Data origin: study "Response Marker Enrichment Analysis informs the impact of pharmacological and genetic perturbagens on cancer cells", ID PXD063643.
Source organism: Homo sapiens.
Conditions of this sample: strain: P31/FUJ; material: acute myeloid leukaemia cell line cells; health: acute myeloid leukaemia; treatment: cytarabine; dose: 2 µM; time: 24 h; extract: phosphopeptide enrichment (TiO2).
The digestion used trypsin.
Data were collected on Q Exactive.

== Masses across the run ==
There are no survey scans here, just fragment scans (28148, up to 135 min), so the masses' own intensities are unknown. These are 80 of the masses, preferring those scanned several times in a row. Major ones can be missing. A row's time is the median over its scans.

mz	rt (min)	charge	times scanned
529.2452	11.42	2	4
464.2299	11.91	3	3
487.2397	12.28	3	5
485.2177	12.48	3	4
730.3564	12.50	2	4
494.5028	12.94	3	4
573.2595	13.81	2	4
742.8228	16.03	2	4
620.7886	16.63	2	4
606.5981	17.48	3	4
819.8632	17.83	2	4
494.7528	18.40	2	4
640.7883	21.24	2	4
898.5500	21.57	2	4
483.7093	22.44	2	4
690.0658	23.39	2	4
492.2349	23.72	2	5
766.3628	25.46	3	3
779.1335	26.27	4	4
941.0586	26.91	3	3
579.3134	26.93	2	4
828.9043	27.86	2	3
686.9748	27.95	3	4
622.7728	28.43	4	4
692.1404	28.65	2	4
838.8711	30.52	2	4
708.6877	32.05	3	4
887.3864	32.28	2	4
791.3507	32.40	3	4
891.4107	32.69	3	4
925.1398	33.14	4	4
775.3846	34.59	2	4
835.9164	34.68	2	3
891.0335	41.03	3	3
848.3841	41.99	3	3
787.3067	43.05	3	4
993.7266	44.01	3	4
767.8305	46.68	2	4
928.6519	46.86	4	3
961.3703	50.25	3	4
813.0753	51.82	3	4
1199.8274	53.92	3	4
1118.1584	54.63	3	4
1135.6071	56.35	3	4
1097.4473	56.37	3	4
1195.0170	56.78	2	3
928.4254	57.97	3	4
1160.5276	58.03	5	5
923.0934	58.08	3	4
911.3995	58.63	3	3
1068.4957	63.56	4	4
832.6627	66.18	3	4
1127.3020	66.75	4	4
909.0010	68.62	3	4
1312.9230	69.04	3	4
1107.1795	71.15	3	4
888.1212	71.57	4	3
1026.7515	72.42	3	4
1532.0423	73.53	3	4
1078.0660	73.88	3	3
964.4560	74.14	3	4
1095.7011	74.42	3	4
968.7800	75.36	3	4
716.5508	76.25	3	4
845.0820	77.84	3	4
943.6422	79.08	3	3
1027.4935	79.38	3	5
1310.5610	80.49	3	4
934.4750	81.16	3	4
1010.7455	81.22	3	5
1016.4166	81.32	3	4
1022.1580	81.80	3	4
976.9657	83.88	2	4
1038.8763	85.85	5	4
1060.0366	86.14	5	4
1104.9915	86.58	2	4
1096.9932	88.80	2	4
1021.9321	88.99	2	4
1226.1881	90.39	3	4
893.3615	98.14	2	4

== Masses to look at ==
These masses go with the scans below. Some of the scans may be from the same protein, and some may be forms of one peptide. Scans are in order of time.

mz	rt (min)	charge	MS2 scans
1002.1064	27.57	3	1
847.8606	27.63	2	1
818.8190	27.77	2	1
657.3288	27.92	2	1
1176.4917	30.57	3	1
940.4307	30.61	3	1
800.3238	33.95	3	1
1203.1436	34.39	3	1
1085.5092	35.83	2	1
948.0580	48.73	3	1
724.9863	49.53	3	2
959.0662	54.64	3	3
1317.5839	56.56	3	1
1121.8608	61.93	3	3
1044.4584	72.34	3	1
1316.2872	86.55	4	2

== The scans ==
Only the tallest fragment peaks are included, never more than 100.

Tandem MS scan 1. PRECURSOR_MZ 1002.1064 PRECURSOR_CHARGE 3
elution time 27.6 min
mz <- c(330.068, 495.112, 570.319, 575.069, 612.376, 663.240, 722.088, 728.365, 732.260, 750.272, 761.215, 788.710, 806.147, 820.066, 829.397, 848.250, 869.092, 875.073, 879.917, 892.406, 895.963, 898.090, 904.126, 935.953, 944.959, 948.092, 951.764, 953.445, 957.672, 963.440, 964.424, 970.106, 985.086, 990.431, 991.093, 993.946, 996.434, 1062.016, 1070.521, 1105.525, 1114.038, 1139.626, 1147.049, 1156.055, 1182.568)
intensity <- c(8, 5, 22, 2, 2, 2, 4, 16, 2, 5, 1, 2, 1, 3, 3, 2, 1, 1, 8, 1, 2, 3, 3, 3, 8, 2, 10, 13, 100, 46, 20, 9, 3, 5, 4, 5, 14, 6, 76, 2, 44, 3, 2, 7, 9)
Fragment matches: y5 at 612.38; y10 at 1139.63; y10²⁺ at 570.32; y13²⁺ +NSD at 728.37; y15²⁺ +SD at 829.40; y16²⁺ +T at 879.92; y20²⁺ at 1070.52; y21²⁺ +S at 1114.04; y22²⁺ +H at 1182.57; y20-NH3²⁺ at 1062.02; y21-NH3²⁺ at 1105.53; b4-NH3 at 495.11; b6-NH3 at 761.22; b7-NH3 at 848.25; precursor-NH3³⁺ at 996.43
Best candidate: QS[+79.9663]SEEHSPNGLTSDNSDGQGERPLNLR
P(correct): 0.55
Also possible: QSS[+79.9663]EEHSPNGLTSDNSDGQGERPLNLR 0.35
Too few site-determining ions to place the modification firmly.
From: NGFI-A-binding protein 1 (NAB1, Q13506)

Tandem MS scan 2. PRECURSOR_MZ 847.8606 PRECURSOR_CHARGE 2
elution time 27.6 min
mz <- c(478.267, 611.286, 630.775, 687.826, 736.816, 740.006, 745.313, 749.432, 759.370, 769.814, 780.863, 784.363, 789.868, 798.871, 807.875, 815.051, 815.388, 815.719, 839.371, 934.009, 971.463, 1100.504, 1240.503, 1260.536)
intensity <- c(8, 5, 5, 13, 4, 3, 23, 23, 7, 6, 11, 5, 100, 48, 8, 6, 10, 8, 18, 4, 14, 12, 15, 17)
Fragment matches: y8 at 971.46; y9 +E at 1100.50; y10 +C[+57.0215] at 1260.54; y10²⁺ at 630.78; y12-H2O²⁺ at 736.82; b11-H3PO4 at 1240.50; precursor-H3PO4²⁺ at 798.87
Best candidate: GFTEC[+57.0215]EMTKSS[+79.9663]PLK
P(correct): 0.70
Also possible: GFTEC[+57.0215]EMTKS[+79.9663]SPLK 0.20; another sequence or form 0.10
Too few site-determining ions to place the modification firmly.
From: Anillin (ANLN, Q9NQW6)

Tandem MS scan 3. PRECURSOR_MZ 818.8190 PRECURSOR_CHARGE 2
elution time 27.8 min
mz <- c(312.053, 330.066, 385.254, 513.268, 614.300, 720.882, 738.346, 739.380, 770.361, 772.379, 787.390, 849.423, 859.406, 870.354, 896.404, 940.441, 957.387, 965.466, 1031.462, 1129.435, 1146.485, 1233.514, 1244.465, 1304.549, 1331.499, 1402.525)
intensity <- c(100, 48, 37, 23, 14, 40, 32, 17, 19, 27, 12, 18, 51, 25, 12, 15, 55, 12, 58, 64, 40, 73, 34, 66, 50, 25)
Fragment matches: y3 +PLR at 385.25; y7 at 870.35; y8 +S at 957.39; y10 +GD at 1129.44; y11 +D at 1244.47; y12 +S at 1331.50; y13 +A at 1402.53; y5-H3PO4 at 614.30; y7-H3PO4 at 772.38; y8-H3PO4 at 859.41; y10-H3PO4 at 1031.46; y11-H3PO4 at 1146.49; y12-H3PO4 at 1233.51; y13-H3PO4 at 1304.55
Best candidate: SFASDGDSGTC[+57.0215]S[+79.9663]PLR
P(correct): 0.95
From: Alpha-adducin (ADD1, P35611)

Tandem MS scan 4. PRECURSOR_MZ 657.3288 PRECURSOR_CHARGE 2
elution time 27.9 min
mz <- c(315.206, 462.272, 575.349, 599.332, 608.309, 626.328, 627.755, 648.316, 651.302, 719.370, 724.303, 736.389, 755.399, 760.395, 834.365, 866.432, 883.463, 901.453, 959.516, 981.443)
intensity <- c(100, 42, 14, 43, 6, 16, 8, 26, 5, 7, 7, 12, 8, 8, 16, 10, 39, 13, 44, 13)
Fragment matches: y3 +PAK at 315.21; y4 +F at 462.27; y5 +L at 575.35; y9-H3PO4 at 959.52; b7-H2O at 834.37; b8-H2O at 981.44; precursor-H2O²⁺ at 648.32
Best candidate: QKS[+79.9663]DTVLFPAK
P(correct): 0.55
Also possible: QKSDT[+79.9663]VLFPAK 0.35
Too few site-determining ions to place the modification firmly.
From: Protein DBF4 homolog A (DBF4, Q9UBU7)

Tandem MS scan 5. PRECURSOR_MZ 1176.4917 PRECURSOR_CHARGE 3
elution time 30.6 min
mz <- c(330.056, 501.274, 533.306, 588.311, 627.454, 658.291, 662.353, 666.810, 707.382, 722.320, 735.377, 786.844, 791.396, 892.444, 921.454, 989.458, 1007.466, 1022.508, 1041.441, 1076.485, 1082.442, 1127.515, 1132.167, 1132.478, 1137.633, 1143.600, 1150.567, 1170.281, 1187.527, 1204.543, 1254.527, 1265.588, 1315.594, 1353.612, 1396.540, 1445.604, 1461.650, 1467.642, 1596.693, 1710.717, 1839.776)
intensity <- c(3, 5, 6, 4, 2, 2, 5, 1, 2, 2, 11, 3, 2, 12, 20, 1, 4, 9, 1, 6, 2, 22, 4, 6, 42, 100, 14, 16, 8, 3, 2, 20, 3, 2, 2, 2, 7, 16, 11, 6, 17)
Fragment matches: y5 at 533.31; y6 +E at 662.35; y7 +E at 791.40; y8 +T at 892.44; y9 +D at 1007.47; y23²⁺ at 1396.54; b5 at 501.27; b6 +S at 588.31; b7 +F at 735.38; b8 +W at 921.45; b9 +T at 1022.51; b10 +Q at 1150.57; b11 +D at 1265.59; b13 +SD at 1467.64; b14 +E at 1596.69; b15 +N at 1710.72; b16 +E at 1839.78; y9-H2O at 989.46; y10-H3PO4 at 1076.49; y11-H3PO4 at 1204.54; y12-H3PO4²⁺ at 666.81; y13-H3PO4 at 1461.65; y19-H3PO4²⁺ at 1082.44; y22-H3PO4²⁺ at 1254.53; a7 at 707.38
Best candidate: RSTGVSFWTQDSDENEQEQQS[+79.9663]DTEEGSNKK with an M+1 precursor
P(correct): 0.99
From: Protein phosphatase 1 regulatory subunit 12A (PPP1R12A, O14974)

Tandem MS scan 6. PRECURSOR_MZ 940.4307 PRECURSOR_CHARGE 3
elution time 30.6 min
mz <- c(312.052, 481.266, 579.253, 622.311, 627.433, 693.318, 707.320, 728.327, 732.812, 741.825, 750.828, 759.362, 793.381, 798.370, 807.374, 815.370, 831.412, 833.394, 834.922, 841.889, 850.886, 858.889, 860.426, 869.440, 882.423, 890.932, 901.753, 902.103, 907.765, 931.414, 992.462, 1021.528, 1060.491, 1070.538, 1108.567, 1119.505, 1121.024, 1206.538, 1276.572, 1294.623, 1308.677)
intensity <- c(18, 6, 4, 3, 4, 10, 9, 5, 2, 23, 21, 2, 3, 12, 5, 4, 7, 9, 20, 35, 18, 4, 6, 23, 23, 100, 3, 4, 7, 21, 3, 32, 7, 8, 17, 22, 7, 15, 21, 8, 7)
Fragment matches: y5 at 579.25; y11 at 1119.51; y12 +S at 1206.54; b5 at 622.31; b6 +H at 759.36; b9 +ATE at 1060.49; b11 +SE at 1276.57; b12²⁺ +H at 707.32; b13²⁺ +S at 750.83; b14²⁺ +L at 807.37; b15²⁺ +S at 850.89; b18²⁺ +PAD at 992.46; b21²⁺ +LGS at 1121.02; y11-H3PO4 at 1021.53; y12-H3PO4 at 1108.57; y14-H3PO4 at 1308.68; y17-H3PO4²⁺ at 831.41; b13-H2O²⁺ at 741.83; b14-H2O²⁺ at 798.37; b15-H2O²⁺ at 841.89; precursor-H3PO4³⁺ at 907.77
Best candidate: LWQGHHATESEHSLSPADLGSPAS[+79.9663]PK
P(correct): 0.85
Also possible: another sequence or form 0.15
From: NGFI-A-binding protein 1 (NAB1, Q13506)

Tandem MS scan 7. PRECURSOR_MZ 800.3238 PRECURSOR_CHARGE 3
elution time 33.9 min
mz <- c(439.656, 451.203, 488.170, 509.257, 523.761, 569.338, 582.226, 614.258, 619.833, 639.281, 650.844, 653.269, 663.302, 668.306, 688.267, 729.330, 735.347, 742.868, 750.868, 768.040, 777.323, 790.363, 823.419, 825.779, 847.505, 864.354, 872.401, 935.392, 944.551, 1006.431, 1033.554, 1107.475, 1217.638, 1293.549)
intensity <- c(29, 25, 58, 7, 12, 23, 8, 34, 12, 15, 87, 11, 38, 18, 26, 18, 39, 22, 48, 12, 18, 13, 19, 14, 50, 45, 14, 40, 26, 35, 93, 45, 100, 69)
Fragment matches: y4 at 451.20; y5 +Y at 614.26; y6 +Y at 777.32; y7 +S at 864.35; y8 +A at 935.39; y9 +A at 1006.43; y10 +T at 1107.48; y12 +GE at 1293.55; b9²⁺ at 582.23; b7-H2O²⁺ at 488.17; b11-H2O²⁺ at 688.27
Best candidate: RRSS[+79.9663]C[+57.0215]VS[+79.9663]LGETAASYYGSC[+57.0215]K
P(correct): 0.35
Also possible: RRS[+79.9663]SC[+57.0215]VS[+79.9663]LGETAASYYGSC[+57.0215]K 0.35; RRS[+79.9663]S[+79.9663]C[+57.0215]VSLGETAASYYGSC[+57.0215]K 0.15
Too few site-determining ions to place the modification firmly.
From: cGMP-inhibited 3',5'-cyclic phosphodiesterase 3B (PDE3B, Q13370)

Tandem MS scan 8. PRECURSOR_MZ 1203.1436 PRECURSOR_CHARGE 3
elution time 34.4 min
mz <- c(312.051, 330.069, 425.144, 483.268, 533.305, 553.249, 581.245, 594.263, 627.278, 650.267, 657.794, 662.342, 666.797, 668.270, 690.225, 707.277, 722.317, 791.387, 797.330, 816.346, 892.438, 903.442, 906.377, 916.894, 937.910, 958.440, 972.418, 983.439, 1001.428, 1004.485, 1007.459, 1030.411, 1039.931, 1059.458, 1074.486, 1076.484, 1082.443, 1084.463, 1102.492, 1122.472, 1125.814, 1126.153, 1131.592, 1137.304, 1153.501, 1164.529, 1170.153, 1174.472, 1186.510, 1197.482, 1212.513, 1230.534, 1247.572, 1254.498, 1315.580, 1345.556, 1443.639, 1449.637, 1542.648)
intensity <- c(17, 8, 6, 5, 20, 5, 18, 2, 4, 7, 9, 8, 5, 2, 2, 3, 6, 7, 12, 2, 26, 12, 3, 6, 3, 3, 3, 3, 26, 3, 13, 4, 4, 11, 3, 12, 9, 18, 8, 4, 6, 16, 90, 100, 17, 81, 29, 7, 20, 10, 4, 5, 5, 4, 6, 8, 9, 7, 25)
Fragment matches: y5 at 533.31; y6 +E at 662.34; y7 +E at 791.39; y8 +T at 892.44; y9 +D at 1007.46; y10 +S[+79.9663] at 1174.47; y17²⁺ at 1030.41; b5 at 581.25; b6 +S at 668.27; b8 +FW at 1001.43; b9 +T at 1102.49; b10 +Q at 1230.53; b11 +D at 1345.56; y10-H3PO4 at 1076.48; y12-H3PO4²⁺ at 666.80; y12-NH3²⁺ at 707.28; y16-H3PO4²⁺ at 916.89; y19-H3PO4²⁺ at 1082.44; y22-H3PO4²⁺ at 1254.50; y27-H3PO4²⁺ at 1542.65; b5-H3PO4 at 483.27; b6-H2O at 650.27; b7-H2O at 797.33; b8-H3PO4 at 903.44; b9-H3PO4 at 1004.49; b9-H2O at 1084.46; b10-H2O at 1212.51; b11-H3PO4 at 1247.57; b13-H3PO4 at 1449.64; b18-H3PO4²⁺ at 1039.93; a5 at 553.25; precursor-H3PO4³⁺ at 1170.15; internal-S[+79.9663]TGV at 425.14
Best candidate: RS[+79.9663]TGVSFWTQDSDENEQEQQS[+79.9663]DTEEGSNKK with an M+1 precursor
P(correct): 0.60
Also possible: RST[+79.9663]GVSFWTQDSDENEQEQQS[+79.9663]DTEEGSNKK with an M+1 precursor 0.35
Too few site-determining ions to place the modification firmly.
From: Protein phosphatase 1 regulatory subunit 12A (PPP1R12A, O14974)

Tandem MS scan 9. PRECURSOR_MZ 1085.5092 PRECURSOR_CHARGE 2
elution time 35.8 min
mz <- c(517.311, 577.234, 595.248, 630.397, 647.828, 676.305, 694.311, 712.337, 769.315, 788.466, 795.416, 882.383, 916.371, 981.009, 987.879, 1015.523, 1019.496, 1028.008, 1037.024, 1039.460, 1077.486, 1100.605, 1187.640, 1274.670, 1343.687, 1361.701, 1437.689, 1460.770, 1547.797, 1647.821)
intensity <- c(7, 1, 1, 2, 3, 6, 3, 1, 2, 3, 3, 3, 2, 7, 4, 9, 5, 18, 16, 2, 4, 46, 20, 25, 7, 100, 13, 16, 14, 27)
Fragment matches: nothing assigned
Best candidate: no confident match

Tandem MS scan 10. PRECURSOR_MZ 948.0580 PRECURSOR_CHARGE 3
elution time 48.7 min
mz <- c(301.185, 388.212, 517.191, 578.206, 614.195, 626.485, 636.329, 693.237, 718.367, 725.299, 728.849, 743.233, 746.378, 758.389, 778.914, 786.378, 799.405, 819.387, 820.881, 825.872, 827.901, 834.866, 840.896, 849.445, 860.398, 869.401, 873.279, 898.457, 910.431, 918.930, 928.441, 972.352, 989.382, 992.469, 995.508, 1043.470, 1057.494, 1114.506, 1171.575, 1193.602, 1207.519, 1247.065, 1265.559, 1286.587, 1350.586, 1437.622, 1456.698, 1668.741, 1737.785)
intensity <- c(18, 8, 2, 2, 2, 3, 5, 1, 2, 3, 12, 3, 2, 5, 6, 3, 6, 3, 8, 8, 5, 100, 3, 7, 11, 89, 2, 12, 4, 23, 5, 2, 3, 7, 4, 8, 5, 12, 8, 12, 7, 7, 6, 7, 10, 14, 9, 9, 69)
Fragment matches: y3 +PGK at 301.19; y4 +S at 388.21; y6 +TF at 636.33; y7 +Y at 799.41; y8 +E at 928.44; y9 +D at 1043.47; y10 +K at 1171.58; y11 +D at 1286.59; y13 +GL at 1456.70; y13²⁺ at 728.85; y14²⁺ +D at 786.38; b5 at 517.19; y8-H2O at 910.43; y15-H3PO4²⁺ at 820.88; y16-H3PO4 at 1737.79; y16-H3PO4²⁺ at 869.40; y17-H3PO4²⁺ at 918.93; y18-H3PO4²⁺ at 992.47; y20-H3PO4²⁺ at 1114.51; y22-H3PO4²⁺ at 1207.52; b6-H2O at 614.20; b7-H2O at 743.23; b9-H2O at 989.38
Best candidate: TNDGEDEFVPS[+79.9663]DGLDKDEYTFSPGK
P(correct): 0.99
From: DNA topoisomerase 2-beta (TOP2B, Q02880)

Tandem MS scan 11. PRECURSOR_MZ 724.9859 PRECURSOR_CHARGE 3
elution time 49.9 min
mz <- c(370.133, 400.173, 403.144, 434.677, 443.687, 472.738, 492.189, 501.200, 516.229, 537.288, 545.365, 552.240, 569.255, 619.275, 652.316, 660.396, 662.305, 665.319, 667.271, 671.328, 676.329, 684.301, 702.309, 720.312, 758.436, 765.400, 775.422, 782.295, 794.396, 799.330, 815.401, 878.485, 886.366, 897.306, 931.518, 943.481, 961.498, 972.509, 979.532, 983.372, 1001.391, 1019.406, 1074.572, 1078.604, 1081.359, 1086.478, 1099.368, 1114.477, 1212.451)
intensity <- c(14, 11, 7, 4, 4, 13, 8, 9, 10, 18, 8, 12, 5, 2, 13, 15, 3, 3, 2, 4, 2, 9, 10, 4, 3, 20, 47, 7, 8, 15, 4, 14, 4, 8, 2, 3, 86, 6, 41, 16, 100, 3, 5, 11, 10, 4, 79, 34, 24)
Fragment matches: y5 at 545.37; y6 +D at 660.40; y7 +D at 775.42; y8 +W at 961.50; y9 +I at 1074.57; b7 at 782.30; b8 +D at 897.31; b10 +SD at 1099.37; b11 +I at 1212.45; y8-H2O at 943.48; y8-NH3²⁺ at 472.74; b7-H3PO4 at 684.30; b8-H3PO4 at 799.33; b8-H3PO4²⁺ at 400.17; b9-H3PO4 at 886.37; b9-H3PO4²⁺ at 443.69; b10-H3PO4 at 1001.39; b10-H2O at 1081.36; b10-H3PO4²⁺ at 501.20; b11-H3PO4 at 1114.48; internal-DDTA at 403.14
Best candidate: RGTGQS[+79.9663]DDSDIWDDTALIK
P(correct): 0.55
Also possible: RGT[+79.9663]GQSDDSDIWDDTALIK 0.35
Too few site-determining ions to place the modification firmly.
From: Survival motor neuron protein (SMN1, Q16637)

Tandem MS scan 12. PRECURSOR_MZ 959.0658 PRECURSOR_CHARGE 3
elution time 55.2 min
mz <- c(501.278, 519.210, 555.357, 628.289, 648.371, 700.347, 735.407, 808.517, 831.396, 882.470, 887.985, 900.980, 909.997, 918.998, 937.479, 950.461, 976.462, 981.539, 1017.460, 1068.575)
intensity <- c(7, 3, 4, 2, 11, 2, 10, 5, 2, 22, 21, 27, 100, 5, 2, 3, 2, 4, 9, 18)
Fragment matches: y6 at 648.37; y7 +S at 735.41; y8 +F at 882.47; y9 +V at 981.54; y10 +S at 1068.58
Best candidate: S[+79.9663]EDDSAKFDSNEEDSASVFSPSFGLK
P(correct): 0.20
Also possible: SEDDS[+79.9663]AKFDSNEEDSASVFSPSFGLK 0.15; SEDDSAKFDS[+79.9663]NEEDSASVFSPSFGLK 0.15; SEDDSAKFDSNEEDS[+79.9663]ASVFSPSFGLK 0.10; another sequence or form 0.40
Too few site-determining ions to place the modification firmly.
From: DNA topoisomerase 2-beta (TOP2B, Q02880), if the peptide is right

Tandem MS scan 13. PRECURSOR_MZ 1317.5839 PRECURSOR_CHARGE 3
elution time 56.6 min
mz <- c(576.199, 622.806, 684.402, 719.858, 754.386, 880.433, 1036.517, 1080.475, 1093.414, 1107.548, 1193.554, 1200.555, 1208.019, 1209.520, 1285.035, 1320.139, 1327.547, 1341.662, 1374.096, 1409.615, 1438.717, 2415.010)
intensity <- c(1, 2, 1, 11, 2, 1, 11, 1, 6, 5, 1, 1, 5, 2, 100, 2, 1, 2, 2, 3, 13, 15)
Fragment matches: y10 at 1036.52; y11 +A at 1107.55; y12²⁺ +H at 622.81; y13 +P at 1341.66; y14 +P at 1438.72; y14²⁺ at 719.86; y22²⁺ at 1193.55; y24²⁺ +RP at 1320.14; b5 at 576.20; y15-H3PO4²⁺ at 754.39; b21-H3PO4 at 2415.01; b21-H3PO4²⁺ at 1208.02
Best candidate: [+42.0106]-MESADFYEAEPRPPMSSHLQS[+79.9663]PPHAPSSAAFGFPR
P(correct): 0.80
Also possible: [+42.0106]-MESADFYEAEPRPPMSS[+79.9663]HLQSPPHAPSSAAFGFPR 0.05; another sequence or form 0.15
Too few site-determining ions to place the modification firmly.
From: CCAAT/enhancer-binding protein alpha (CEBPA, P49715)

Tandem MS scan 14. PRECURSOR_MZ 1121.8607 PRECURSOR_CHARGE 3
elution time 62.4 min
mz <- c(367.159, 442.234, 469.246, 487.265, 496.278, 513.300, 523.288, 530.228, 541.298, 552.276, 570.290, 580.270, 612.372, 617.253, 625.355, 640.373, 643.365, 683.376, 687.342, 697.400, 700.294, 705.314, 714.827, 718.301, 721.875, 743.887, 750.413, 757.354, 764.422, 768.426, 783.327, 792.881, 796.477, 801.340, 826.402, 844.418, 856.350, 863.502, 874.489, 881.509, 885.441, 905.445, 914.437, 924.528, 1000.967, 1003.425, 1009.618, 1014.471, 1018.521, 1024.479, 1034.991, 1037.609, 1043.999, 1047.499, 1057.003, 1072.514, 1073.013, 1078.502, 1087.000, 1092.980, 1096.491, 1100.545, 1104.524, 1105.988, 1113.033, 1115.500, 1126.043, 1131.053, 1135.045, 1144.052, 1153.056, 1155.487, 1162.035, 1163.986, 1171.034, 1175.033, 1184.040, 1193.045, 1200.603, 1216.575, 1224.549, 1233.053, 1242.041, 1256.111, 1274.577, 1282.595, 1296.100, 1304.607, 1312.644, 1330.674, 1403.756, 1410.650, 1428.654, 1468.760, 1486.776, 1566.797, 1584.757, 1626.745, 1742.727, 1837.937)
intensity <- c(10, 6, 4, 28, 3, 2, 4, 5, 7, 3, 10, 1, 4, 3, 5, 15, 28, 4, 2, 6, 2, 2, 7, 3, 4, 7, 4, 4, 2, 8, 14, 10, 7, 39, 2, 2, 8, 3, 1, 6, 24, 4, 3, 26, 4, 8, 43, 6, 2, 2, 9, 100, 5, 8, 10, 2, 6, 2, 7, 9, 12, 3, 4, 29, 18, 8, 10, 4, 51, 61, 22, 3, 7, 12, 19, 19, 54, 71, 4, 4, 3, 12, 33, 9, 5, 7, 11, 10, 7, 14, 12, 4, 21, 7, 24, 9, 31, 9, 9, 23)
Fragment matches: y5 at 487.27; y8 +STT[+79.9663] at 856.35; y9 +F at 1003.43; y12 +GTL at 1274.58; y14 +PG at 1428.65; y14²⁺ at 714.83; y22²⁺ at 1163.99; b6 at 640.37; b7 +G at 697.40; b8 +V at 796.48; b9 +Q at 924.53; b10 +L at 1037.61; b14 at 1403.76; y5-H2O at 469.25; y6-H3PO4 at 570.29; y9-H3PO4 at 905.45; y10-H3PO4 at 1018.52; y14-H3PO4 at 1330.67; y14-H2O at 1410.65; y22-NH3²⁺ at 1155.49; b18-H3PO4 at 1837.94; a10 at 1009.62; internal-PPGD at 367.16; internal-PPGDY at 530.23; internal-PPGDYS at 617.25
Best candidate: RVVLGDGVQLPPGDYSTT[+79.9663]PGGTLFSTT[+79.9663]PGGTR
P(correct): 0.35
Also possible: RVVLGDGVQLPPGDYS[+79.9663]TTPGGTLFSTT[+79.9663]PGGTR 0.15; RVVLGDGVQLPPGDYSTT[+79.9663]PGGTLFS[+79.9663]TTPGGTR 0.15; RVVLGDGVQLPPGDYST[+79.9663]TPGGTLFSTT[+79.9663]PGGTR 0.05; another sequence or form 0.30
Too few site-determining ions to place the modification firmly.
From: Eukaryotic translation initiation factor 4E-binding protein 1 (EIF4EBP1, Q13541), if the peptide is right

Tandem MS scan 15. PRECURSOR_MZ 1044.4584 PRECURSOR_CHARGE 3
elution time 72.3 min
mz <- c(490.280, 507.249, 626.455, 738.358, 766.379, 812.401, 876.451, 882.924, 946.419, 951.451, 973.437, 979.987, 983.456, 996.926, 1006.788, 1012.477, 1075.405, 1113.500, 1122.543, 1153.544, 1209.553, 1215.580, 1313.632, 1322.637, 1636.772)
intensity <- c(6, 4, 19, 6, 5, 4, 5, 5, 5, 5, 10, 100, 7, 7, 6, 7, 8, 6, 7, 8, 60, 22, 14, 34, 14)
Fragment matches: y4 at 490.28; y6 +FE at 766.38; y10 at 1209.55; y11 +I at 1322.64; y13 +WQ at 1636.77; y14²⁺ +K at 882.92; y16²⁺ +PP at 979.99; b6-H3PO4 at 507.25; b12-H3PO4 at 1075.41
Best candidate: S[+79.9663]PGSPVGEGTGS[+79.9663]PPKWQIGEQEFEALMR
P(correct): 0.35
Also possible: SPGS[+79.9663]PVGEGTGS[+79.9663]PPKWQIGEQEFEALMR 0.25; S[+79.9663]PGS[+79.9663]PVGEGTGSPPKWQIGEQEFEALMR 0.20; S[+79.9663]PGSPVGEGT[+79.9663]GSPPKWQIGEQEFEALMR 0.05; another sequence or form 0.15
Too few site-determining ions to place the modification firmly.
From: Alpha-adducin (ADD1, P35611)

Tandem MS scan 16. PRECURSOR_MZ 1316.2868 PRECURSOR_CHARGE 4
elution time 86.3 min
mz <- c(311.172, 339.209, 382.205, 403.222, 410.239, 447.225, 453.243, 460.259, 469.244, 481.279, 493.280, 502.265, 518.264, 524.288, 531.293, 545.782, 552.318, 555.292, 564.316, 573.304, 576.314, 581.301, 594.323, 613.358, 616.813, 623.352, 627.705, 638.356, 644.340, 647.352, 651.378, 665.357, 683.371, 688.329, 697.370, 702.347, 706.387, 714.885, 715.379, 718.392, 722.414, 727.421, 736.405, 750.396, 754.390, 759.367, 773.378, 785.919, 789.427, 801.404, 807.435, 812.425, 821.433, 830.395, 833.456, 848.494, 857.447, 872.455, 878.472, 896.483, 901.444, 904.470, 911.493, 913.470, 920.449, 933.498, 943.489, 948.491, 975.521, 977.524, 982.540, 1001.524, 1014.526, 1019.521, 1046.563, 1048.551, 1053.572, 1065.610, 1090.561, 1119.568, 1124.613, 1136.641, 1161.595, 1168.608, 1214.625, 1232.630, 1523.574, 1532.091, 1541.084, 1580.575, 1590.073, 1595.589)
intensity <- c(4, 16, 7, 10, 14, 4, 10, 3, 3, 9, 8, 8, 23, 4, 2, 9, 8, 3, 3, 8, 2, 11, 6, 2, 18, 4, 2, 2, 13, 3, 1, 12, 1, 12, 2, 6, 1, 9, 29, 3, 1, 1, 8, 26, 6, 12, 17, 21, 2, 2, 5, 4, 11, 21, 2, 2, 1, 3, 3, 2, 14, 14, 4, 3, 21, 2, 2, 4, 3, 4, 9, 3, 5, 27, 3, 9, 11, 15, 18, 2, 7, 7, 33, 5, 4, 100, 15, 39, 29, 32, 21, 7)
Fragment matches: nothing assigned
Best candidate: unidentified

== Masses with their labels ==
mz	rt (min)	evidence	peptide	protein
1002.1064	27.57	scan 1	QS[+79.9663]SEEHSPNGLTSDNSDGQGERPLNLR (site uncertain)	NAB1
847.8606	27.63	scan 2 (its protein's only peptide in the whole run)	GFTEC[+57.0215]EMTKSS[+79.9663]PLK (site uncertain)	ANLN (rests on one peptide)
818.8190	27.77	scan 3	SFASDGDSGTC[+57.0215]S[+79.9663]PLR	ADD1
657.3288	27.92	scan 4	QKS[+79.9663]DTVLFPAK (site uncertain)	DBF4
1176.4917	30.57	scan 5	RSTGVSFWTQDSDENEQEQQS[+79.9663]DTEEGSNKK with an M+1 precursor	PPP1R12A
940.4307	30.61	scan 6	LWQGHHATESEHSLSPADLGSPAS[+79.9663]PK	NAB1
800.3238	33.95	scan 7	RRSS[+79.9663]C[+57.0215]VS[+79.9663]LGETAASYYGSC[+57.0215]K (site uncertain)	PDE3B
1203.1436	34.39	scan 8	RS[+79.9663]TGVSFWTQDSDENEQEQQS[+79.9663]DTEEGSNKK with an M+1 precursor (site uncertain)	PPP1R12A
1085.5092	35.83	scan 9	unknown	-
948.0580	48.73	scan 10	TNDGEDEFVPS[+79.9663]DGLDKDEYTFSPGK	TOP2B
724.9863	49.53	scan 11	RGTGQS[+79.9663]DDSDIWDDTALIK (site uncertain)	SMN1
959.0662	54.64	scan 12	S[+79.9663]EDDSAKFDSNEEDSASVFSPSFGLK (only a guess)	TOP2B, if the peptide is right
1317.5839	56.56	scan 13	[+42.0106]-MESADFYEAEPRPPMSSHLQS[+79.9663]PPHAPSSAAFGFPR (site uncertain)	CEBPA
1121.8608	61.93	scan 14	RVVLGDGVQLPPGDYSTT[+79.9663]PGGTLFSTT[+79.9663]PGGTR (only a guess)	EIF4EBP1, if the peptide is right
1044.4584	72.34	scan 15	S[+79.9663]PGSPVGEGTGS[+79.9663]PPKWQIGEQEFEALMR (site uncertain)	ADD1
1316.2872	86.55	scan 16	unknown	-

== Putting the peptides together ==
- Scans 1 and 6: 2 peptides of NGFI-A-binding protein 1 (NAB1, Q13506). These scans cover residues 160-185 and 401-427 of its 487 residues.
- Scans 3 and 15: 2 peptides of Alpha-adducin (ADD1, P35611). These scans cover residues 355-382 and 420-434 of its 737 residues.